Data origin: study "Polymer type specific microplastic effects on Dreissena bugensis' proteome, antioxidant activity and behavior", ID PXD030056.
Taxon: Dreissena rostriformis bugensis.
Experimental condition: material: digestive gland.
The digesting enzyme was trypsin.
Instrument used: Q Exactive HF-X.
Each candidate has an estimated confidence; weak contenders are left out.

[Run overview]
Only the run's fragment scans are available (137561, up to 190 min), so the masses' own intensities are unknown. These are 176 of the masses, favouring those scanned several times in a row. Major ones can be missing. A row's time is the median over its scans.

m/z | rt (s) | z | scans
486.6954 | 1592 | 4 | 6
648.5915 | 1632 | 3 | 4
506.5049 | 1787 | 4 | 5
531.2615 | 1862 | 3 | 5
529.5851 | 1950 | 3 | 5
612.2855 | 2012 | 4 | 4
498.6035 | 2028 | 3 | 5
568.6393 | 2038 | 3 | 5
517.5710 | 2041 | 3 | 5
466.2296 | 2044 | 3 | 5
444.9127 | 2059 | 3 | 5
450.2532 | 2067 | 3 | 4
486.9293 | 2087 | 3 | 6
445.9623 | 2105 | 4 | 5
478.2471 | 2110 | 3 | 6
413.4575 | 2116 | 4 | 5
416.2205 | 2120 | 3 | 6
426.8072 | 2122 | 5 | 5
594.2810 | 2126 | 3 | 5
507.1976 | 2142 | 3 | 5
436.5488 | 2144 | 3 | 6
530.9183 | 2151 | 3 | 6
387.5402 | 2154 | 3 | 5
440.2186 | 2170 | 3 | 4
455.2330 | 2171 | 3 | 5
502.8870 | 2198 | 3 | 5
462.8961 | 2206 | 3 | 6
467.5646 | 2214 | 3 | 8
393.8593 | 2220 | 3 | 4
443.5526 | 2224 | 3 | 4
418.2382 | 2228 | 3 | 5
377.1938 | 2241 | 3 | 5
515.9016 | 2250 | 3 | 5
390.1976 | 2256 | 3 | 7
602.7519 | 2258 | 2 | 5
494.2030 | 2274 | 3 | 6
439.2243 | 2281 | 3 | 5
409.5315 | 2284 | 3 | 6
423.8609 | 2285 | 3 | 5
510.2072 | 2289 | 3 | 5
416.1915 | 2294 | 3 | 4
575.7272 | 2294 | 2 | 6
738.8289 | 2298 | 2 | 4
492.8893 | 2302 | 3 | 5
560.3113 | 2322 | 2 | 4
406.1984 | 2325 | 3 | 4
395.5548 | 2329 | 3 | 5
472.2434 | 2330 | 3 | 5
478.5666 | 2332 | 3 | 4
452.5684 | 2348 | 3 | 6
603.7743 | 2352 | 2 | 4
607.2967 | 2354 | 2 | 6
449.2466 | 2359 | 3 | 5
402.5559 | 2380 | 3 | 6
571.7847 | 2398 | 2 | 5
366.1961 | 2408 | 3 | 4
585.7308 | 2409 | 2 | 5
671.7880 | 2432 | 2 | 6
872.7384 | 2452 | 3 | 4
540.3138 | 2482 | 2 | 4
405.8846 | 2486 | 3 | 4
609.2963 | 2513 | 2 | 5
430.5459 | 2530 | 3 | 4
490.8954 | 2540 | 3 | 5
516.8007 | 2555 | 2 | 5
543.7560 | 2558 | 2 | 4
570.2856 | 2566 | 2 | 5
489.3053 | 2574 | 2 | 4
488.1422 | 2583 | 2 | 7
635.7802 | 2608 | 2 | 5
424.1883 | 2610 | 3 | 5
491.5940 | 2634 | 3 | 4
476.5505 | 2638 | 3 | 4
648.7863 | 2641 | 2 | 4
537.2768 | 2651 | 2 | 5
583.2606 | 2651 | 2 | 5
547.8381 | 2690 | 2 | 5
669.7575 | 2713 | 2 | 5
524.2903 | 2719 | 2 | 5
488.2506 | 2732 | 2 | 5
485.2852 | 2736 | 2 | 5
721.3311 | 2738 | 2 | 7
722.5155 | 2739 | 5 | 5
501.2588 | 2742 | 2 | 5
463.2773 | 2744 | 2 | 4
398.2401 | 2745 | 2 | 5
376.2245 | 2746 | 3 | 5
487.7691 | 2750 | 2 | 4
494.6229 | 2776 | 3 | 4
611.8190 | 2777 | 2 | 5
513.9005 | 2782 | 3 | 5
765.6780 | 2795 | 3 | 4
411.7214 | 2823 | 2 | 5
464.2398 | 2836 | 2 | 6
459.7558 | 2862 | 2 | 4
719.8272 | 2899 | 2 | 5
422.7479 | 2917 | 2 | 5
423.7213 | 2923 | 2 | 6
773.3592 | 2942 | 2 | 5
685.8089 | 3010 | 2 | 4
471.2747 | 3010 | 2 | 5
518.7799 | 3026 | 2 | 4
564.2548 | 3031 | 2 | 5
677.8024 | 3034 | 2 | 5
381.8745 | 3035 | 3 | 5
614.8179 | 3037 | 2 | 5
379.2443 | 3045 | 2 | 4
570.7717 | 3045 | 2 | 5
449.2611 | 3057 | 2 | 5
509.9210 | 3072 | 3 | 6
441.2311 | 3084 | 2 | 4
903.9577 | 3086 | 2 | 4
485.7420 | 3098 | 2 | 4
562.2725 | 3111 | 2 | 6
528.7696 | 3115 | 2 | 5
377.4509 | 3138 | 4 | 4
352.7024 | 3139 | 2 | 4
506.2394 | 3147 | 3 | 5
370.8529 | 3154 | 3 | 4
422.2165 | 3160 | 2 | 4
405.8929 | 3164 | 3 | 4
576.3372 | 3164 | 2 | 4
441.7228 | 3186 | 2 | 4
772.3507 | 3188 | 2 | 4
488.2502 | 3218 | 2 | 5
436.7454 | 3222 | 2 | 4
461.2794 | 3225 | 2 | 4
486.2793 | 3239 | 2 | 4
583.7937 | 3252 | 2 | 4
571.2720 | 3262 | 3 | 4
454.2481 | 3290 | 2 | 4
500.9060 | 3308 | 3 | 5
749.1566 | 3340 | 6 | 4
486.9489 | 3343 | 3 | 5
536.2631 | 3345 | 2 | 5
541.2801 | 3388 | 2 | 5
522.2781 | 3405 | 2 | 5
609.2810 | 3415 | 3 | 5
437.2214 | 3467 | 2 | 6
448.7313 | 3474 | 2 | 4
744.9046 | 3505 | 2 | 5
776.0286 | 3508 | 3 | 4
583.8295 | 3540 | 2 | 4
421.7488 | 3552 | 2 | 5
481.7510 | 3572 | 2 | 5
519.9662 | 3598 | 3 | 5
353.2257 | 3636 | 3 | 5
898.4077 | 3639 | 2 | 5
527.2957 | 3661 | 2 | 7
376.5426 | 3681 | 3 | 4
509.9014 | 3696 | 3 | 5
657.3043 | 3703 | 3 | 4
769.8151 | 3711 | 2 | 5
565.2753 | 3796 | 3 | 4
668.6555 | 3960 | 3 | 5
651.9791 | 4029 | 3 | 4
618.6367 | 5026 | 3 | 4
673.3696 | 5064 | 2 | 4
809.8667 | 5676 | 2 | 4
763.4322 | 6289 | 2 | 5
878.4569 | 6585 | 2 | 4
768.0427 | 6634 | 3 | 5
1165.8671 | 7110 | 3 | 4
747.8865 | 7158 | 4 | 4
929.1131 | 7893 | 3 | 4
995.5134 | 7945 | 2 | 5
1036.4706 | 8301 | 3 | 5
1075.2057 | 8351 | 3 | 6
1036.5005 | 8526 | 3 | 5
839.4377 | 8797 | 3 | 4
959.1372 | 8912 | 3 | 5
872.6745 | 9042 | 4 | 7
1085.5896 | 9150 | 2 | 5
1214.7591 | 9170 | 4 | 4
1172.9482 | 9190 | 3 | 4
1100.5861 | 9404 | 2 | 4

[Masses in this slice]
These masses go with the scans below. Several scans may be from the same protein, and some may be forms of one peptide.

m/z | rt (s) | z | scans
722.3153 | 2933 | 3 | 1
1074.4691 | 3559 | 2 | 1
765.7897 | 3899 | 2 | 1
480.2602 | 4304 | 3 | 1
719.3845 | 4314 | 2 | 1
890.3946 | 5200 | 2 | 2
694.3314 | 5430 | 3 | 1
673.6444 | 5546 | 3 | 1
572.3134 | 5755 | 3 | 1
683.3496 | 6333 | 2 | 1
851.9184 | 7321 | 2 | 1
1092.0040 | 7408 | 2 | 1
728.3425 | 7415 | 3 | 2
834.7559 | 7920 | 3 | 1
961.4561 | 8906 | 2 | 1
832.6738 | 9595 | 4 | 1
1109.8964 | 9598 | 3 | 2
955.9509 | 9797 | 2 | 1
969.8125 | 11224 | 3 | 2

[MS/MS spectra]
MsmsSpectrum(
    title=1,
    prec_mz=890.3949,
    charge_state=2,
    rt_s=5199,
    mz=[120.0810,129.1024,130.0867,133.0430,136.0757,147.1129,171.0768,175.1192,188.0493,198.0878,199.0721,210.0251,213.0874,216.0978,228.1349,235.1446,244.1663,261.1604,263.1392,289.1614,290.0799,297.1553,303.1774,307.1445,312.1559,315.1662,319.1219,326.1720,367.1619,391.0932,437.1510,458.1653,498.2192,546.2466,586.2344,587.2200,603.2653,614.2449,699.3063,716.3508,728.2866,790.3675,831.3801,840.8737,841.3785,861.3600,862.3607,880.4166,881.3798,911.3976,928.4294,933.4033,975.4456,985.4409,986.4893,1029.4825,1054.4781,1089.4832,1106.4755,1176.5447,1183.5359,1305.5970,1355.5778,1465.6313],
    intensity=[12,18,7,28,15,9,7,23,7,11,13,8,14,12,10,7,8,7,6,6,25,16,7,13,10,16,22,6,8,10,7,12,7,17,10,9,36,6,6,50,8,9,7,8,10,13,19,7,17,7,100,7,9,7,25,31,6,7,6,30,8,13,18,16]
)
Best match: VPDIGDESSSFEEVNR, 0.85; or another sequence or form, 0.15
Source protein: DnaJ homolog subfamily C member 2 (DPMN_004289, A0A9D4MQJ7, Dreissena polymorpha)
Fragment annotation:
175.1192  y1
289.1614  y2
880.4166  y7
1054.4781  y9
1183.5359  y10
1355.5778  y12
840.8737  y15^2
312.1559  b3
120.0810  imm(F)
841.3785  y15^2 13C

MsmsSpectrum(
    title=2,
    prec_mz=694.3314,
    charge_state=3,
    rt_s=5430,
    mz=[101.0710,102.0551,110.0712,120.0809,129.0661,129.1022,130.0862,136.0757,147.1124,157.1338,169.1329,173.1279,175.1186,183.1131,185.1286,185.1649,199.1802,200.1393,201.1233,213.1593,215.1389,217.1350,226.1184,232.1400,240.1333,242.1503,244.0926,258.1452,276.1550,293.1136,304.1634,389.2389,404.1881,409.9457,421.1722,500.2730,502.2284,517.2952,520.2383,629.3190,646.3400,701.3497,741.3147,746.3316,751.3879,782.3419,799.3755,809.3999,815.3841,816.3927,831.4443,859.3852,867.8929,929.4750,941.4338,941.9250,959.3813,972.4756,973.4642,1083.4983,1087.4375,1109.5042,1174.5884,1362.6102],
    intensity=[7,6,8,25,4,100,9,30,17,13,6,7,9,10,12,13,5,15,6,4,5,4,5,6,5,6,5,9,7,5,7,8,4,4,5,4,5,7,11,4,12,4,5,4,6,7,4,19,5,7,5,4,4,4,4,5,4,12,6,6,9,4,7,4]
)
Best match: AKFDKEFDQYYEQLEK, 0.99
Source protein: L-type lectin-like domain-containing protein (DPMN_140559, A0A9D4JGT0, Dreissena polymorpha)
Fragment annotation:
147.1124  y1
276.1550  y2
389.2389  y3
517.2952  y4
646.3400  y5
809.3999  y6
972.4756  y7
1362.6102  y10
746.3316  y11^2
867.8929  y13^2
941.4338  y14^2
200.1393  b2
129.1022  y1-H2O
130.0862  y1-NH3
258.1452  y2-H2O
500.2730  y4-NH3
629.3190  y5-NH3
1083.4983  y8-NH3
859.3852  y13-NH3^2
183.1131  b2-NH3
701.3497  b6-H2O
421.1722  YEQ internal
520.2383  FDKE internal
101.0710  imm(Q)
102.0551  imm(E)
120.0809  imm(F)
136.0757  imm(Y)

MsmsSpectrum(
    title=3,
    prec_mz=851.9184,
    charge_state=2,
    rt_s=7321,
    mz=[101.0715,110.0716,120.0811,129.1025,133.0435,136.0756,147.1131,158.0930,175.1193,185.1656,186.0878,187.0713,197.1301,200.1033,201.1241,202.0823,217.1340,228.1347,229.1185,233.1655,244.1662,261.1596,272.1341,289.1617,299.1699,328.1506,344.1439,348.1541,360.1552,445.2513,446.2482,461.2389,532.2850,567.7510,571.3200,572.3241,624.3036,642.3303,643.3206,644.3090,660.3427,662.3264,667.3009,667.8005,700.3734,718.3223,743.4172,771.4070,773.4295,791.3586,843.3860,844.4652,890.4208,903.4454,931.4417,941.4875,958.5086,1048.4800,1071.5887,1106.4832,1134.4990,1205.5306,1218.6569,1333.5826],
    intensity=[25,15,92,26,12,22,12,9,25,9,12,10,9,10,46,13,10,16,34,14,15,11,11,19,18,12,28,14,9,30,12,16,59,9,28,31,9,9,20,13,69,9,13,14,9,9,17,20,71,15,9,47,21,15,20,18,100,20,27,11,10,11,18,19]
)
Best match: unknown

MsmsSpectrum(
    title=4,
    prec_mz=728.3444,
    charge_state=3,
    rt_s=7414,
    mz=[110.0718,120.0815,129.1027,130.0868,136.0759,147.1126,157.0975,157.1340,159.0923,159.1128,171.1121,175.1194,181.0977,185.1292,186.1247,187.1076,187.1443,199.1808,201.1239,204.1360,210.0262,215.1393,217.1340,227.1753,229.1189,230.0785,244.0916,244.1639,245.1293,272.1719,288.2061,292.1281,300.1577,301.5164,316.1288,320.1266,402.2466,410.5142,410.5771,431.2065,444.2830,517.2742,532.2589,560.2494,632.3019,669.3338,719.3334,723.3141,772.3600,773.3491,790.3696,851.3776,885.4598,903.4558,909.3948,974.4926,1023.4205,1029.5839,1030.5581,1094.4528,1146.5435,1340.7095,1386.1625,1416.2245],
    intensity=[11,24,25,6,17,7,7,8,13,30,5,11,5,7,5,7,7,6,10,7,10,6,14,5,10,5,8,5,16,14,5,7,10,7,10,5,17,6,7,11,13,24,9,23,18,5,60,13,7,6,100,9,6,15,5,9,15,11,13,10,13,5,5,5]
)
Best match: SVPFWEYQGDAIASDDNIR, 0.90
Source protein: L-type lectin-like domain-containing protein (DPMN_140559, A0A9D4JGT0, Dreissena polymorpha)
Fragment annotation:
175.1194  y1
288.2061  y2
402.2466  y3
517.2742  y4
632.3019  y5
719.3334  y6
790.3696  y7
903.4558  y8
974.4926  y9
1146.5435  y11
187.1076  b2
772.3600  y7-H2O
773.3491  y7-NH3
159.1128  a2
157.1340  AI-CO internal
185.1292  AI internal
217.1340  PF-CO internal
230.0785  DN internal
244.0916  GDA internal
245.1293  PF internal
292.1281  YQ internal
300.1577  DAI internal
316.1288  WE internal
431.2065  PFW internal
560.2494  PFWE internal
723.3141  PFWEY internal
851.3776  PFWEYQ internal
120.0815  imm(F)
136.0759  imm(Y)
159.0923  imm(W)

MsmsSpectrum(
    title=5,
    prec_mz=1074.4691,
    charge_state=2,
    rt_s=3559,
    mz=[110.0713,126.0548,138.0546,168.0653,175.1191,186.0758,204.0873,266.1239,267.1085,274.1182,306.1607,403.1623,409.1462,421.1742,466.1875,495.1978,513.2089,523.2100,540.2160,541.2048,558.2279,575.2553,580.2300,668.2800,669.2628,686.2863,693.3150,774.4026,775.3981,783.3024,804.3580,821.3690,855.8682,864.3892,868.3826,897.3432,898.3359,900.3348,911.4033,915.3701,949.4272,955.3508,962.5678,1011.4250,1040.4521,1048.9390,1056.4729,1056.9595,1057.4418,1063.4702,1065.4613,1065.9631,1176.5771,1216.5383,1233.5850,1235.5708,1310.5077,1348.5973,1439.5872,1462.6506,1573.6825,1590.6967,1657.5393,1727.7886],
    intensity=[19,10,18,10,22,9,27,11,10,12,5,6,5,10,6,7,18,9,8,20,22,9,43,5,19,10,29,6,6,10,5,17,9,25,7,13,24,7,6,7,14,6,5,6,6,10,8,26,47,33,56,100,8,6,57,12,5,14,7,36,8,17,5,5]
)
Best match: QYEHQNDGINQQLGGC(+57.02)MR, 0.99
Source protein: L-type lectin-like domain-containing protein (DPMN_140559, A0A9D4JGT0, Dreissena polymorpha)
Fragment annotation:
175.1191  y1
306.1607  y2
466.1875  y3
523.2100  y4
580.2300  y5
693.3150  y6
821.3690  y7
949.4272  y8
1063.4702  y9
1176.5771  y10
1233.5850  y11
1348.5973  y12
1462.6506  y13
1590.6967  y14
1727.7886  y15
864.3892  y15^2
421.1742  b3
558.2279  b4
686.2863  b5
915.3701  b7
804.3580  y7-NH3
1216.5383  y11-NH3
1573.6825  y14-NH3
855.8682  y15-NH3^2
274.1182  b2-H2O
403.1623  b3-H2O
540.2160  b4-H2O
541.2048  b4-NH3
668.2800  b5-H2O
669.2628  b5-NH3
783.3024  b6-NH3
897.3432  b7-H2O
898.3359  b7-NH3
955.3508  b8-NH3
1065.4613  prec-H2O^2
1065.9631  prec-NH3^2
266.1239  HQ internal
267.1085  EH internal
110.0713  imm(H)

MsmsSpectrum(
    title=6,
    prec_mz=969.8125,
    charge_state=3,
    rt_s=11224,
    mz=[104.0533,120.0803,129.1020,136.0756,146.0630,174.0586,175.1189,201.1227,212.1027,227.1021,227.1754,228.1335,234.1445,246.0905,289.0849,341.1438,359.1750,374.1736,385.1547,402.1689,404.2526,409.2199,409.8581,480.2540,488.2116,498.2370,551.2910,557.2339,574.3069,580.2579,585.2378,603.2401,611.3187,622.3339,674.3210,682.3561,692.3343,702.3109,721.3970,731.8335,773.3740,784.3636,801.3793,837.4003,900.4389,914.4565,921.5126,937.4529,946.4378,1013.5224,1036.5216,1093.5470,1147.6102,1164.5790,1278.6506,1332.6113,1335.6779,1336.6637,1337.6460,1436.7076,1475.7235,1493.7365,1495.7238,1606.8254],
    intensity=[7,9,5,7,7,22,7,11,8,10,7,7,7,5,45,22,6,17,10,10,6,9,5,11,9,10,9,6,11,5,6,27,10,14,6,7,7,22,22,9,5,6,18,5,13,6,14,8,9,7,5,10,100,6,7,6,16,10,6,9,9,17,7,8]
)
Best match: (+42.01)-MDLPNEFDVVVLGTGMPESIVAAAFSR, 0.99
Source protein: RAE1/2 domain-containing protein (DPMN_092297, A0A9D4L1A2, Dreissena polymorpha)
Fragment annotation:
175.1189  y1
409.2199  y3
480.2540  y4
551.2910  y5
622.3339  y6
721.3970  y7
921.5126  y9
1147.6102  y11
574.3069  y11^2
1278.6506  y12
1335.6779  y13
1436.7076  y14
1493.7365  y15
1606.8254  y16
174.0586  b1
289.0849  b2
402.1689  b3
1475.7235  y15-H2O
146.0630  a1
374.1736  a3
201.1227  SI internal
212.1027  PN internal
227.1021  PE internal
341.1438  PNE internal
488.2116  PNEF internal
603.2401  PNEFD internal
702.3109  PNEFDV internal
104.0533  imm(M)
120.0803  imm(F)

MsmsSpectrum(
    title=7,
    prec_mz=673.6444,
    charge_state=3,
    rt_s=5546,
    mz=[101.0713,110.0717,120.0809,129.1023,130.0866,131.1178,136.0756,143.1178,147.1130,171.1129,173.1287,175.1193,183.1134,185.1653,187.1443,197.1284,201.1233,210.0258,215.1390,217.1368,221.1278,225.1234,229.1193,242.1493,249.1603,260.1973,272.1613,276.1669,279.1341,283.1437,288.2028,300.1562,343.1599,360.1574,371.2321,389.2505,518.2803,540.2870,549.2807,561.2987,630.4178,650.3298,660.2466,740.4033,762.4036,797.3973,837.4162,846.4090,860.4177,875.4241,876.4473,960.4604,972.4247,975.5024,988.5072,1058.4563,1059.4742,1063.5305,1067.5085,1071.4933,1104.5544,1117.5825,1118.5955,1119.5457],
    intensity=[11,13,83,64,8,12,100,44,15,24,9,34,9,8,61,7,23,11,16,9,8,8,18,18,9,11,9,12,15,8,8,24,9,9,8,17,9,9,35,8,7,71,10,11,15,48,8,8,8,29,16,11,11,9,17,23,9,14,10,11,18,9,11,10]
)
Best match: GLEVKDGEDDYFTC(+57.02)ITR with an M+1 precursor, 0.99
Source protein: DnaJ homolog subfamily C member 2 (DPMN_004289, A0A9D4MQJ7, Dreissena polymorpha)
Fragment annotation:
175.1193  y1
276.1669  y2
389.2505  y3
549.2807  y4
650.3298  y5
797.3973  y6
960.4604  y7
171.1129  b2
300.1562  b3
1058.4563  b10
143.1178  a2
272.1613  a3
187.1443  IT-CO internal
197.1284  IT-H2O internal
201.1233  EV-CO internal
215.1390  IT internal
229.1193  EV internal
120.0809  imm(F)
136.0756  imm(Y)

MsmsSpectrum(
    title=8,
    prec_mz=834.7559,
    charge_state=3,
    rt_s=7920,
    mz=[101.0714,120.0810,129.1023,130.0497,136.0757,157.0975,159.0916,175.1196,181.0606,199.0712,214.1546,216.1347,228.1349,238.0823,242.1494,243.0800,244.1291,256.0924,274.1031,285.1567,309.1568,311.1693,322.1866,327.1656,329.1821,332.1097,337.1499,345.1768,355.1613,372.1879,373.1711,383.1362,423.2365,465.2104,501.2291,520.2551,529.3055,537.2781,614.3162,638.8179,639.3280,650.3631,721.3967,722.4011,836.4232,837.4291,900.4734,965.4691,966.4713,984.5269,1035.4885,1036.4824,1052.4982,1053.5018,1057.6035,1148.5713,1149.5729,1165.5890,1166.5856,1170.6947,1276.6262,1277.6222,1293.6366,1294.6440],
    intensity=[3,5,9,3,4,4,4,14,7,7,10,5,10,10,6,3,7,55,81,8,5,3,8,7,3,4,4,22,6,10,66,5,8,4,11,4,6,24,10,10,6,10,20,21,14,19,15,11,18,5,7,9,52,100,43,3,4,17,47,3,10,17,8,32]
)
Best match: EMGTNPAPWTTDEQKLLEQALK with an M+2 precursor, 0.60; or another sequence or form, 0.40
Source protein: DnaJ homolog subfamily C member 2 (DPMN_004289, A0A9D4MQJ7, Dreissena polymorpha), if the peptide is right
Fragment annotation:
900.4734  y15^2
984.5269  y17^2
129.1023  y1-H2O
243.0800  b2-H2O
101.0714  imm(Q)
159.0916  imm(W)

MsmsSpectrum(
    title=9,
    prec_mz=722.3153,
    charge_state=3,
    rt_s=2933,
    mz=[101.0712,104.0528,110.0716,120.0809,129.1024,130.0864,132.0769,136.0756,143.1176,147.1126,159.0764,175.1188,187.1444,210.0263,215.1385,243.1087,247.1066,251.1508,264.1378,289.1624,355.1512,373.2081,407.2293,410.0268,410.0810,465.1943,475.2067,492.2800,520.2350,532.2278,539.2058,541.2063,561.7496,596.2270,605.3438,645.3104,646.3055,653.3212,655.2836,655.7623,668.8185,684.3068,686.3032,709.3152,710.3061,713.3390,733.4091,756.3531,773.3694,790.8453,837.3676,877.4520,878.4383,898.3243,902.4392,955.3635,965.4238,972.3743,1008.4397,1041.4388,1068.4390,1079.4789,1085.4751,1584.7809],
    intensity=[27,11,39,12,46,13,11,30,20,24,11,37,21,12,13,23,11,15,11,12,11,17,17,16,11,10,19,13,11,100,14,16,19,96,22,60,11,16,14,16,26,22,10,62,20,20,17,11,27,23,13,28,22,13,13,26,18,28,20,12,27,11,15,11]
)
Best match: QYEHQNDGINQQLGGC(+57.02)M(+15.99)R with an M+1 precursor, 0.90
Source protein: L-type lectin-like domain-containing protein (DPMN_140559, A0A9D4JGT0, Dreissena polymorpha)
Fragment annotation:
175.1188  y1
539.2058  y4
596.2270  y5
709.3152  y6
837.3676  y7
965.4238  y8
1079.4789  y9
972.3743  b8
1085.4751  b9
475.2067  y4-CH4SO
532.2278  y5-CH4SO
645.3104  y6-CH4SO
773.3694  y7-CH4SO
541.2063  b4-NH3
898.3243  b7-NH3
955.3635  b8-NH3
1068.4390  b9-NH3
655.2836  b11-H2O^2
655.7623  b11-NH3^2
101.0712  a1
264.1378  a2
104.0528  imm(M)
110.0716  imm(H)
136.0756  imm(Y)

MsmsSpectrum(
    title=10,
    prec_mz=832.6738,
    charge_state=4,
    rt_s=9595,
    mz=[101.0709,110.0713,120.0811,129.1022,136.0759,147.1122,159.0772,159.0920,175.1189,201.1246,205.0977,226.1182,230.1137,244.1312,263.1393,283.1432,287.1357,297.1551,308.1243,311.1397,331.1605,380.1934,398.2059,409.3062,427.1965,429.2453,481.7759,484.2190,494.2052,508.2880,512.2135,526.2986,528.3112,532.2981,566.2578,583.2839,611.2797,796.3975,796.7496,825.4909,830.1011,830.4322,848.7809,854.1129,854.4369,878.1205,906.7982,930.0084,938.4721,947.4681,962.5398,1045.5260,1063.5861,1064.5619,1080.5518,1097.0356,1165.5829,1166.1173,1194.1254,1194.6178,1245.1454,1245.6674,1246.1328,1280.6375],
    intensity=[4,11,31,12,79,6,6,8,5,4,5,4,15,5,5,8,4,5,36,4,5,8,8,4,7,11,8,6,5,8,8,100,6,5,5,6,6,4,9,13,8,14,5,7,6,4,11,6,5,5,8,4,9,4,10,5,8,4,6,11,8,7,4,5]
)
Best match: SGYFGVSAATGGLADDHDVLAFLTHSLVPPGQK, 0.90
Source protein: L-type lectin-like domain-containing protein (DPMN_140559, A0A9D4JGT0, Dreissena polymorpha)
Fragment annotation:
147.1122  y1
429.2453  y4
526.2986  y5
825.4909  y8
962.5398  y9
481.7759  y9^2
1063.5861  y10
532.2981  y10^2
930.0084  y17^2
1080.5518  y20^2
1194.1254  y23^2
830.1011  y24^3
308.1243  b3
512.2135  b5
611.2797  b6
129.1022  y1-H2O
494.2052  b5-H2O
484.2190  a5
583.2839  a6
159.0772  SA internal
201.1246  SL internal
205.0977  FG internal
226.1182  GVS-H2O internal
230.1137  SAA internal
244.1312  GVS internal
283.1432  YF-CO internal
287.1357  ATGG internal
311.1397  YF internal
331.1605  SAAT internal
380.1934  PPGQ internal
101.0709  imm(Q)
110.0713  imm(H)
120.0811  imm(F)
136.0759  imm(Y)
830.4322  y24^3 13C
1194.6178  y23^2 13C

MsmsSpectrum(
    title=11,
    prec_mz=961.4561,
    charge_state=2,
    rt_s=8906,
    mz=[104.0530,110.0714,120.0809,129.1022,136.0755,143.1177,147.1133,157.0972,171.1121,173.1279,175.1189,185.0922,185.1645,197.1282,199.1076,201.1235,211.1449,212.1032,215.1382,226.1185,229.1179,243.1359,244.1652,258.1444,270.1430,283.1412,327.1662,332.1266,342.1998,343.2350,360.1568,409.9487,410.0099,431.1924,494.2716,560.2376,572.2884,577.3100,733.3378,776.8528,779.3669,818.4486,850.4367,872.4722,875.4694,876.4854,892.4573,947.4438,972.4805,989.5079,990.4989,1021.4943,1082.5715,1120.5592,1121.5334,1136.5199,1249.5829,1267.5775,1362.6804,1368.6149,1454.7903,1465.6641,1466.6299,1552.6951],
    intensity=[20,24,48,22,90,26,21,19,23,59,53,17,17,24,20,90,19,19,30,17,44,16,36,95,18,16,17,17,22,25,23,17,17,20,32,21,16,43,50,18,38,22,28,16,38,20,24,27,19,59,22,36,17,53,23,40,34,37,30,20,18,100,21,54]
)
Best match: DIMAEIEMNGPVQATFR, 0.99
Source protein: SMB domain-containing protein (DPMN_082094, A0A9D3YA97, Dreissena polymorpha)
Fragment annotation:
175.1189  y1
494.2716  y4
818.4486  y7
875.4694  y8
989.5079  y9
1120.5592  y10
1249.5829  y11
1362.6804  y12
229.1179  b2
360.1568  b3
431.1924  b4
560.2376  b5
972.4805  y9-NH3
201.1235  a2
332.1266  MAE internal
104.0530  imm(M)
120.0809  imm(F)
Apparently also in the isolation window: SIGISPTMDEISDMLGTR (2+, m/z 961.96): b3 258.1444, y5 577.3100, y7 779.3669, y8 892.4573, y9 1021.4943, y10 1136.5199, y12 1368.6149, y13 1465.6641, y14 1552.6951

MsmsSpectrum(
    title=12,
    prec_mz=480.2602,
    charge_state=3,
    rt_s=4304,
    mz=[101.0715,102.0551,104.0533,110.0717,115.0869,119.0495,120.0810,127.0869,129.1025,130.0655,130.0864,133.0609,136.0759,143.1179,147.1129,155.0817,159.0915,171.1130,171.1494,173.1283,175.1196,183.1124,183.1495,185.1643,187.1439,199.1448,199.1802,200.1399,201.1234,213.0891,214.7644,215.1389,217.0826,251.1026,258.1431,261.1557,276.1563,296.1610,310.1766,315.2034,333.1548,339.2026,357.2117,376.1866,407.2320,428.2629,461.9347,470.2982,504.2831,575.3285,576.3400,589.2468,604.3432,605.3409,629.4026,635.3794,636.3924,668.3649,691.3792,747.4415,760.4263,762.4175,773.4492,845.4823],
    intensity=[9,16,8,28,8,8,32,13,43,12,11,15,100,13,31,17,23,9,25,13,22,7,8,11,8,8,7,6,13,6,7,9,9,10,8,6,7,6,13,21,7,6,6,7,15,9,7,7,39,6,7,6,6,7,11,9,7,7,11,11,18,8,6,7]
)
Best match: DKLIYEATPPYK with an M+1 precursor, 0.99
Source protein: SMB domain-containing protein (DPMN_082094, A0A9D3YA97, Dreissena polymorpha)
Fragment annotation:
147.1129  y1
310.1766  y2
407.2320  y3
504.2831  y4
605.3409  y5
357.2117  b3
470.2982  b4
762.4175  b6
129.1025  y1-H2O
130.0864  y1-NH3
339.2026  b3-H2O
296.1610  TPP internal
102.0551  imm(E)
136.0759  imm(Y)

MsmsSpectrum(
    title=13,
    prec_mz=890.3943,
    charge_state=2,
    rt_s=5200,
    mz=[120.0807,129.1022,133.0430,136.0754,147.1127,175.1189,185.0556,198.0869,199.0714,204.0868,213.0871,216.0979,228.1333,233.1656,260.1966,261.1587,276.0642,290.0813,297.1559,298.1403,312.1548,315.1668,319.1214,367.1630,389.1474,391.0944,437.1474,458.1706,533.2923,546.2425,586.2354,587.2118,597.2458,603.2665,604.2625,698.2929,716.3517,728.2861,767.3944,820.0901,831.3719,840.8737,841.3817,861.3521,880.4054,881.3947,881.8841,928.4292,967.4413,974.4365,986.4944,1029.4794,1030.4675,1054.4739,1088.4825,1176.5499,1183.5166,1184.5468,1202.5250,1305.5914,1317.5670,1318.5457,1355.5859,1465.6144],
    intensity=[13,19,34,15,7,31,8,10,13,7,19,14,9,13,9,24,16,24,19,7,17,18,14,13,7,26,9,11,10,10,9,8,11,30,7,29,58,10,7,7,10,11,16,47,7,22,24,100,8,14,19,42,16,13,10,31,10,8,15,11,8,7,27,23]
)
Same precursor as scan 1 and at about the same time. Recurring here: scan 1's b3, y1, y7, y9, y10, y12 and y15^2.
Best match: VPDIGDESSSFEEVNR, 0.90
Source protein: DnaJ homolog subfamily C member 2 (DPMN_004289, A0A9D4MQJ7, Dreissena polymorpha)
Fragment annotation:
175.1189  y1
880.4054  y7
967.4413  y8
1054.4739  y9
1183.5166  y10
1355.5859  y12
840.8737  y15^2
312.1548  b3
881.3947  prec-H2O^2
881.8841  prec-NH3^2
120.0807  imm(F)
841.3817  y15^2 13C

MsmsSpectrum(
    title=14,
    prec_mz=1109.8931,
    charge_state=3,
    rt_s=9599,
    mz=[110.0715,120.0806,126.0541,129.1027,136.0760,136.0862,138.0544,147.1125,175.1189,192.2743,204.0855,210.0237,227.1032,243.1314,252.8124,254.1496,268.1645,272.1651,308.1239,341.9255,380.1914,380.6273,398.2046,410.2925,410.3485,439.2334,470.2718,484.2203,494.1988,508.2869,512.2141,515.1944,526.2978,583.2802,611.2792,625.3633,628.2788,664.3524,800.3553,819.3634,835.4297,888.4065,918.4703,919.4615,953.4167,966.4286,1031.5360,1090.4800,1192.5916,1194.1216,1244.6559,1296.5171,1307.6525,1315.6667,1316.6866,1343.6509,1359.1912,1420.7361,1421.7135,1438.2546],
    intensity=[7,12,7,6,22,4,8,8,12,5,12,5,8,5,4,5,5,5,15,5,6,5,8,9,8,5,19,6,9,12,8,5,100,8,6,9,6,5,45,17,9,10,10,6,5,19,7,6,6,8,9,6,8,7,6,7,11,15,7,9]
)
Same neutral mass as scan 10, in a different charge state and at about the same time. Recurring here: scan 10's b3, b5, b6, y1, y5 and y23^2.
Best match: SGYFGVSAATGGLADDHDVLAFLTHSLVPPGQK, 0.90
Source protein: L-type lectin-like domain-containing protein (DPMN_140559, A0A9D4JGT0, Dreissena polymorpha)
Fragment annotation:
147.1125  y1
526.2978  y5
625.3633  y6
1194.1216  y23^2
1244.6559  y24^2
1315.6667  y26^2
1359.1912  y27^2
308.1239  b3
512.2141  b5
611.2792  b6
129.1027  y1-H2O
494.1988  b5-H2O
484.2203  a5
380.1914  PPGQ internal
110.0715  imm(H)
120.0806  imm(F)
136.0760  imm(Y)

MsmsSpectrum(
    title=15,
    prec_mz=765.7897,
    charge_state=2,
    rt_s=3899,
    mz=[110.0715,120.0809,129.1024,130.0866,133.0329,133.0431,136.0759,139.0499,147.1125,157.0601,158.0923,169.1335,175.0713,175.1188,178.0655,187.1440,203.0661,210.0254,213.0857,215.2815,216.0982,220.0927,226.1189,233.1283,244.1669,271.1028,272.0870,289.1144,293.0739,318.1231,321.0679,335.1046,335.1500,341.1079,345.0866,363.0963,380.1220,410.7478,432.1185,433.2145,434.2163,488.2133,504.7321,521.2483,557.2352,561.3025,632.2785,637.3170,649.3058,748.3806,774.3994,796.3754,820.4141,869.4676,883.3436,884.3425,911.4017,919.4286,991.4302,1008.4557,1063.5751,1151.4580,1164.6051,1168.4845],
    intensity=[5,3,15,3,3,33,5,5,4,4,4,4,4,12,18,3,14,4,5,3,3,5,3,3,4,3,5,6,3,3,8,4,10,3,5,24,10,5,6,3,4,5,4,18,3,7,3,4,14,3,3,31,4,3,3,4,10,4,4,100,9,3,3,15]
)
Best match: SDC(+57.02)C(+57.02)PDFQSVC(+57.02)R, 0.99
Source protein: SMB domain-containing protein (DPMN_082094, A0A9D3YA97, Dreissena polymorpha)
Fragment annotation:
175.1188  y1
335.1500  y2
434.2163  y3
521.2483  y4
649.3058  y5
796.3754  y6
911.4017  y7
1008.4557  y8
504.7321  y8^2
1168.4845  y9
203.0661  b2
363.0963  b3
158.0923  y1-NH3
318.1231  y2-NH3
632.2785  y5-NH3
991.4302  y8-NH3
1151.4580  y9-NH3
345.0866  b3-H2O
175.0713  a2
335.1046  a3
213.0857  PD internal
216.0982  QS internal
293.0739  C(+57.02)C(+57.02)-CO internal
321.0679  C(+57.02)C(+57.02) internal
488.2133  PDFQ internal
120.0809  imm(F)
133.0431  imm(C(cam))

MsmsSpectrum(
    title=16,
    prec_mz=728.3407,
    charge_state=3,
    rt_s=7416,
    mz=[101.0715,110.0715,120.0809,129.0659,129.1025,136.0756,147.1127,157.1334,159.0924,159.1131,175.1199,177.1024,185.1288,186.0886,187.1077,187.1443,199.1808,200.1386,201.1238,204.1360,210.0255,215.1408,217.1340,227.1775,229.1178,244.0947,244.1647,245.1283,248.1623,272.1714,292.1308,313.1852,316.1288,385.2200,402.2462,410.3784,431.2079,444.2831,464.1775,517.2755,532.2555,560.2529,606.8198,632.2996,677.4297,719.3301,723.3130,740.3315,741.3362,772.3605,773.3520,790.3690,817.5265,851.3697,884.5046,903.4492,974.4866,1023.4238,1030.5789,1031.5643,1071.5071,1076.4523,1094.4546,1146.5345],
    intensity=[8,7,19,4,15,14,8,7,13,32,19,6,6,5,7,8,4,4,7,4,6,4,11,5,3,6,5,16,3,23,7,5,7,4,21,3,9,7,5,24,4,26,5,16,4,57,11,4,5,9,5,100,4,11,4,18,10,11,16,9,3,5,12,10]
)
Same precursor as scan 4 and at about the same time. Shared peaks include that scan's y3, y4, y5, y6, y7, y8, y9 and y11.
Best match: SVPFWEYQGDAIASDDNIR, 0.99
Source protein: L-type lectin-like domain-containing protein (DPMN_140559, A0A9D4JGT0, Dreissena polymorpha)
Fragment annotation:
175.1199  y1
402.2462  y3
517.2755  y4
632.2996  y5
719.3301  y6
790.3690  y7
903.4492  y8
974.4866  y9
1146.5345  y11
187.1077  b2
385.2200  y3-NH3
772.3605  y7-H2O
773.3520  y7-NH3
1071.5071  y10-H2O
159.1131  a2
157.1334  AI-CO internal
185.1288  AI internal
186.0886  QG internal
217.1340  PF-CO internal
244.0947  GDA internal
245.1283  PF internal
292.1308  YQ internal
316.1288  WE internal
431.2079  PFW internal
464.1775  YQGD internal
560.2529  PFWE internal
723.3130  PFWEY internal
851.3697  PFWEYQ internal
101.0715  imm(Q)
120.0809  imm(F)
136.0756  imm(Y)
159.0924  imm(W)

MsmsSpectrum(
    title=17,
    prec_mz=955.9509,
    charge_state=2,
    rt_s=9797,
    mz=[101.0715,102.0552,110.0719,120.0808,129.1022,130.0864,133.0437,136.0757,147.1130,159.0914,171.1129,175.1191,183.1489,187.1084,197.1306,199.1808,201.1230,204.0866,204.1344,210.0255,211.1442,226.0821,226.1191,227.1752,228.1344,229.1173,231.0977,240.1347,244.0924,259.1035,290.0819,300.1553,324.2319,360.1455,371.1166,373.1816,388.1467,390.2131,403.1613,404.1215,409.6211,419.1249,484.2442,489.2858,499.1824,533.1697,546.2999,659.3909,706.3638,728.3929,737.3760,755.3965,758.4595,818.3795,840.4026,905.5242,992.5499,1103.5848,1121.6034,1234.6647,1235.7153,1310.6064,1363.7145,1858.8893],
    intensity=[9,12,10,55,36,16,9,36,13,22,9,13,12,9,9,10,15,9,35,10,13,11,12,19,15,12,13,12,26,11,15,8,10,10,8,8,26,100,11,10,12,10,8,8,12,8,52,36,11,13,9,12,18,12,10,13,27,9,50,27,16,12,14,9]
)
Best match: GSNEC(+57.02)EIESFVLGVWGK, 0.99
Source protein: SMB domain-containing protein (DPMN_082094, A0A9D3YA97, Dreissena polymorpha)
Fragment annotation:
147.1130  y1
204.1344  y2
390.2131  y3
489.2858  y4
546.2999  y5
659.3909  y6
758.4595  y7
905.5242  y8
992.5499  y9
1121.6034  y10
1234.6647  y11
1363.7145  y12
259.1035  b3
388.1467  b4
129.1022  y1-H2O
130.0864  y1-NH3
187.1084  y2-NH3
373.1816  y3-NH3
1103.5848  y10-H2O
818.3795  y14-NH3^2
371.1166  b4-NH3
171.1129  LG internal
226.0821  NE-H2O internal
244.0924  NE internal
290.0819  EC(+57.02) internal
403.1613  C(+57.02)EI internal
404.1215  NEC(+57.02) internal
419.1249  EC(+57.02)E internal
533.1697  NEC(+57.02)E internal
102.0552  imm(E)
120.0808  imm(F)
133.0437  imm(C(cam))
159.0914  imm(W)

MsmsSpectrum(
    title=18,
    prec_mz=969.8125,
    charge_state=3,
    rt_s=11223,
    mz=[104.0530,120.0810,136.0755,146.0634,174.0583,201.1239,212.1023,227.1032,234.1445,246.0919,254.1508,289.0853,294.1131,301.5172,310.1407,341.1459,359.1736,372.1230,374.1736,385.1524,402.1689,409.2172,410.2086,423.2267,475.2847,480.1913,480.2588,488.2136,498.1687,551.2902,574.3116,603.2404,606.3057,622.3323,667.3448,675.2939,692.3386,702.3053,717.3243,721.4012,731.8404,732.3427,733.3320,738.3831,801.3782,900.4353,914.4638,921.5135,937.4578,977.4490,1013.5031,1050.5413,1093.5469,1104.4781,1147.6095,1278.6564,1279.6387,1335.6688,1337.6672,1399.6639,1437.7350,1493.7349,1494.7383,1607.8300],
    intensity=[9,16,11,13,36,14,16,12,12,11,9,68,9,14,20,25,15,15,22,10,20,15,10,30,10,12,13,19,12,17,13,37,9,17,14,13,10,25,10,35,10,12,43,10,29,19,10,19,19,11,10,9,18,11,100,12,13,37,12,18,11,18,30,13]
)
Same precursor as scan 6 and at about the same time. Shared peaks include that scan's y6, y7, y9, y11, y11^2, y12, y13 and y15.
Best match: (+42.01)-MDLPNEFDVVVLGTGMPESIVAAAFSR, 0.99
Source protein: RAE1/2 domain-containing protein (DPMN_092297, A0A9D4L1A2, Dreissena polymorpha)
Fragment annotation:
409.2172  y3
480.2588  y4
551.2902  y5
622.3323  y6
721.4012  y7
921.5135  y9
1050.5413  y10
1147.6095  y11
574.3116  y11^2
1278.6564  y12
1335.6688  y13
1493.7349  y15
174.0583  b1
289.0853  b2
402.1689  b3
738.3831  y15-H2O^2
146.0634  a1
374.1736  a3
201.1239  SI internal
212.1023  PN internal
227.1032  PE internal
341.1459  PNE internal
488.2136  PNEF internal
603.2404  PNEFD internal
702.3053  PNEFDV internal
104.0530  imm(M)
120.0810  imm(F)
1494.7383  y15 13C

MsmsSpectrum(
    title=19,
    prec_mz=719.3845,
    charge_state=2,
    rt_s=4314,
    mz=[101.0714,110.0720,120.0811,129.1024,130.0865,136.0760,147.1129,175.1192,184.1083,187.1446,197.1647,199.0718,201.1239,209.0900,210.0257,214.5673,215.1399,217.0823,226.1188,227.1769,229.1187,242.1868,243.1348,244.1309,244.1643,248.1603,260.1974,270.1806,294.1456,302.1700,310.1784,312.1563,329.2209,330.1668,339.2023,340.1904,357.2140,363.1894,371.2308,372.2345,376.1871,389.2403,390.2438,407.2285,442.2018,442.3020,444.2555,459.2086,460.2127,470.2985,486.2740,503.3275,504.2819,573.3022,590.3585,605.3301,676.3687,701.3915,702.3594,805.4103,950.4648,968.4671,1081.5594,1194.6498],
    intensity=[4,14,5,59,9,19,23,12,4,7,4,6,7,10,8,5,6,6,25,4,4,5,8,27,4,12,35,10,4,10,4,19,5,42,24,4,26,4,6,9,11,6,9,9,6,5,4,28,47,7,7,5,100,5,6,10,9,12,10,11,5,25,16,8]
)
Best match: DKLIYEATPPYK, 0.99
Source protein: SMB domain-containing protein (DPMN_082094, A0A9D3YA97, Dreissena polymorpha)
Fragment annotation:
147.1129  y1
310.1784  y2
407.2285  y3
504.2819  y4
605.3301  y5
676.3687  y6
805.4103  y7
968.4671  y8
1081.5594  y9
1194.6498  y10
244.1309  b2
357.2140  b3
470.2985  b4
129.1024  y1-H2O
130.0865  y1-NH3
486.2740  y4-H2O
950.4648  y8-H2O
226.1188  b2-H2O
339.2023  b3-H2O
340.1904  b3-NH3
329.2209  a3
442.3020  a4
227.1769  LI internal
242.1868  KL internal
136.0760  imm(Y)

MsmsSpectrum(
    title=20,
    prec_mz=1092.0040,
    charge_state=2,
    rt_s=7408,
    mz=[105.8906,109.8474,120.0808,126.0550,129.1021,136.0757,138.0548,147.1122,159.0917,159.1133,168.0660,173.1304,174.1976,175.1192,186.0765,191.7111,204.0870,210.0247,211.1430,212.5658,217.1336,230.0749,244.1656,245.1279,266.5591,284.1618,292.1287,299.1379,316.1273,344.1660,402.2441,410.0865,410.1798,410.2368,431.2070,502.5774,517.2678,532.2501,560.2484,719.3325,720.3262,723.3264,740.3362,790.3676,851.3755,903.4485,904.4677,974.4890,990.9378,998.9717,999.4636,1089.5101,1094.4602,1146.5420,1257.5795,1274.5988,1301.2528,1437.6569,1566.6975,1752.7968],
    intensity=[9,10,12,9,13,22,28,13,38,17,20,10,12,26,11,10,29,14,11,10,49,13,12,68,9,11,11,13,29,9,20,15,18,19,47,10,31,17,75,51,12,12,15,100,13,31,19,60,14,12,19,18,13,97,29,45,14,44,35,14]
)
Same neutral mass as scan 16, at another charge and at about the same time. Recurring here: that scan's y1, y3, y4, y6, y7, y8, y9 and y11.
Best match: SVPFWEYQGDAIASDDNIR, 0.99
Source protein: L-type lectin-like domain-containing protein (DPMN_140559, A0A9D4JGT0, Dreissena polymorpha)
Fragment annotation:
175.1192  y1
402.2441  y3
517.2678  y4
719.3325  y6
790.3676  y7
903.4485  y8
974.4890  y9
1089.5101  y10
1146.5420  y11
1274.5988  y12
1437.6569  y13
1566.6975  y14
1752.7968  y15
998.9717  y17^2
284.1618  b3
1257.5795  y12-NH3
159.1133  a2
217.1336  PF-CO internal
230.0749  DN internal
245.1279  PF internal
292.1287  YQ internal
316.1273  WE internal
431.2070  PFW internal
560.2484  PFWE internal
851.3755  PFWEYQ internal
120.0808  imm(F)
136.0757  imm(Y)
159.0917  imm(W)

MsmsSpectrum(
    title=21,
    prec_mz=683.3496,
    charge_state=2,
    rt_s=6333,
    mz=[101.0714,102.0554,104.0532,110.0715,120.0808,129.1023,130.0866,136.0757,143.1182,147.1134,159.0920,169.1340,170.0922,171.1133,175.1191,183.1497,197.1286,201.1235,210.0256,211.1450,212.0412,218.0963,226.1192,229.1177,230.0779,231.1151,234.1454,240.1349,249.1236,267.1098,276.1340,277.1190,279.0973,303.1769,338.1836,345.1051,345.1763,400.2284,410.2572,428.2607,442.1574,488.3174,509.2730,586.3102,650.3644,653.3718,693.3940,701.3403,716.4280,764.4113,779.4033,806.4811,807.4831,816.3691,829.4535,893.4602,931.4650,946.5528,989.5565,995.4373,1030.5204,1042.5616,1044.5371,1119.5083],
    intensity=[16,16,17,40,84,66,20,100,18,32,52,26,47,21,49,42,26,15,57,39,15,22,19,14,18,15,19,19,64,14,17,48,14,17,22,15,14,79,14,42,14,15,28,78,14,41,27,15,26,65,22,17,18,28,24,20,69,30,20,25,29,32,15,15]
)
Best match: not identified
Part of the spectrum fits: NDDPVLGDANGYDDWPAGR (3+, m/z 682.96): y1 175.1191, b2 230.0779, y3 303.1769, b3 345.1051, y4 400.2284, b4 442.1574, y5 586.3102, y6 701.3403, y7 816.3691

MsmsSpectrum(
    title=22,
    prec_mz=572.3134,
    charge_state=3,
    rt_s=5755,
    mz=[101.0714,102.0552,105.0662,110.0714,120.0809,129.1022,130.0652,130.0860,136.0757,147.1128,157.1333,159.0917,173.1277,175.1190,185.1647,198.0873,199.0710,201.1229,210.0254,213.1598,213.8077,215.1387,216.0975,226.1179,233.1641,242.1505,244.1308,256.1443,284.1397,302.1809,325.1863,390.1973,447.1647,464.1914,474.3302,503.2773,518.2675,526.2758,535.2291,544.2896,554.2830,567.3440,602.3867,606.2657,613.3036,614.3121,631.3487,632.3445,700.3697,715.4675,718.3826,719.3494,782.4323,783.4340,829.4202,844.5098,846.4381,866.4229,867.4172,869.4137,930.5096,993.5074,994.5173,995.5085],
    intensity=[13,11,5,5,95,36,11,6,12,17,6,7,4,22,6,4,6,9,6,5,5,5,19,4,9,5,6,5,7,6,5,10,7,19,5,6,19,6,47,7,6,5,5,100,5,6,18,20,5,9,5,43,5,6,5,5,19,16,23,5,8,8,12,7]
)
Best match: GGKPWSEQELQTLIK with an M+1 precursor, 0.90
Source protein: DnaJ homolog subfamily C member 2 (DPMN_004289, A0A9D4MQJ7, Dreissena polymorpha)
Fragment annotation:
147.1128  y1
474.3302  y4
602.3867  y5
715.4675  y6
844.5098  y7
526.2758  b5
613.3036  b6
129.1022  y1-H2O
130.0860  y1-NH3
226.1179  b3-NH3
719.3494  b13-NH3^2
101.0714  imm(Q)
102.0552  imm(E)
159.0917  imm(W)
614.3121  b6 13C

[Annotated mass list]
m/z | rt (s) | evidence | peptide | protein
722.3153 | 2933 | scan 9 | QYEHQNDGINQQLGGC(+57.02)M(+15.99)R with an M+1 precursor | L-type lectin-like domain-containing protein (A0A9D4JGT0)
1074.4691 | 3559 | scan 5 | QYEHQNDGINQQLGGC(+57.02)MR | L-type lectin-like domain-containing protein (A0A9D4JGT0)
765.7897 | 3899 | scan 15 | SDC(+57.02)C(+57.02)PDFQSVC(+57.02)R | SMB domain-containing protein (A0A9D3YA97)
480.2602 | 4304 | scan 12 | DKLIYEATPPYK with an M+1 precursor | SMB domain-containing protein (A0A9D3YA97)
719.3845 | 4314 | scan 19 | DKLIYEATPPYK | SMB domain-containing protein (A0A9D3YA97)
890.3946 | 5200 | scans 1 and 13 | VPDIGDESSSFEEVNR | DnaJ homolog subfamily C member 2 (A0A9D4MQJ7)
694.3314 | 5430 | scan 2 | AKFDKEFDQYYEQLEK | L-type lectin-like domain-containing protein (A0A9D4JGT0)
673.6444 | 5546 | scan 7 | GLEVKDGEDDYFTC(+57.02)ITR with an M+1 precursor | DnaJ homolog subfamily C member 2 (A0A9D4MQJ7)
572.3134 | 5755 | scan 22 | GGKPWSEQELQTLIK with an M+1 precursor | DnaJ homolog subfamily C member 2 (A0A9D4MQJ7)
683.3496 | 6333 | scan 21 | no label | -
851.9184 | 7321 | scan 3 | no label | -
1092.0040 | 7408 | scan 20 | SVPFWEYQGDAIASDDNIR | L-type lectin-like domain-containing protein (A0A9D4JGT0)
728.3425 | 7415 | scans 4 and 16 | SVPFWEYQGDAIASDDNIR | L-type lectin-like domain-containing protein (A0A9D4JGT0)
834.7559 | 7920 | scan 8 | EMGTNPAPWTTDEQKLLEQALK with an M+2 precursor (uncertain) | DnaJ homolog subfamily C member 2 (A0A9D4MQJ7), if the peptide is right
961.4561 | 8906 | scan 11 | DIMAEIEMNGPVQATFR | SMB domain-containing protein (A0A9D3YA97)
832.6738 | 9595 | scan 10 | SGYFGVSAATGGLADDHDVLAFLTHSLVPPGQK | L-type lectin-like domain-containing protein (A0A9D4JGT0)
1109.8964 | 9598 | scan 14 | SGYFGVSAATGGLADDHDVLAFLTHSLVPPGQK | L-type lectin-like domain-containing protein (A0A9D4JGT0)
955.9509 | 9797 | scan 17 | GSNEC(+57.02)EIESFVLGVWGK | SMB domain-containing protein (A0A9D3YA97)
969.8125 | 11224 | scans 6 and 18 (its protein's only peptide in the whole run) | (+42.01)-MDLPNEFDVVVLGTGMPESIVAAAFSR | RAE1/2 domain-containing protein (A0A9D4L1A2) (rests on one peptide)

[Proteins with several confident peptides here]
- Scans 1, 7, 13 and 22: 3 peptides of DnaJ homolog subfamily C member 2 (DPMN_004289, A0A9D4MQJ7, Dreissena polymorpha). These scans cover residues 124-140, 196-211 and 443-457 of its 618 residues. Scan 8 may belong here too.
- Scans 2, 4, 5, 9, 10, 14, 16 and 20: 4 peptides of L-type lectin-like domain-containing protein (DPMN_140559, A0A9D4JGT0, Dreissena polymorpha). These scans cover residues 41-59, 159-176, 225-257 and 268-283 of its 509 residues.
- Scans 11, 12, 15, 17 and 19: 4 peptides of SMB domain-containing protein (DPMN_082094, A0A9D3YA97, Dreissena polymorpha). These scans cover residues 75-86, 325-336, 343-359 and 433-449 of its 498 residues.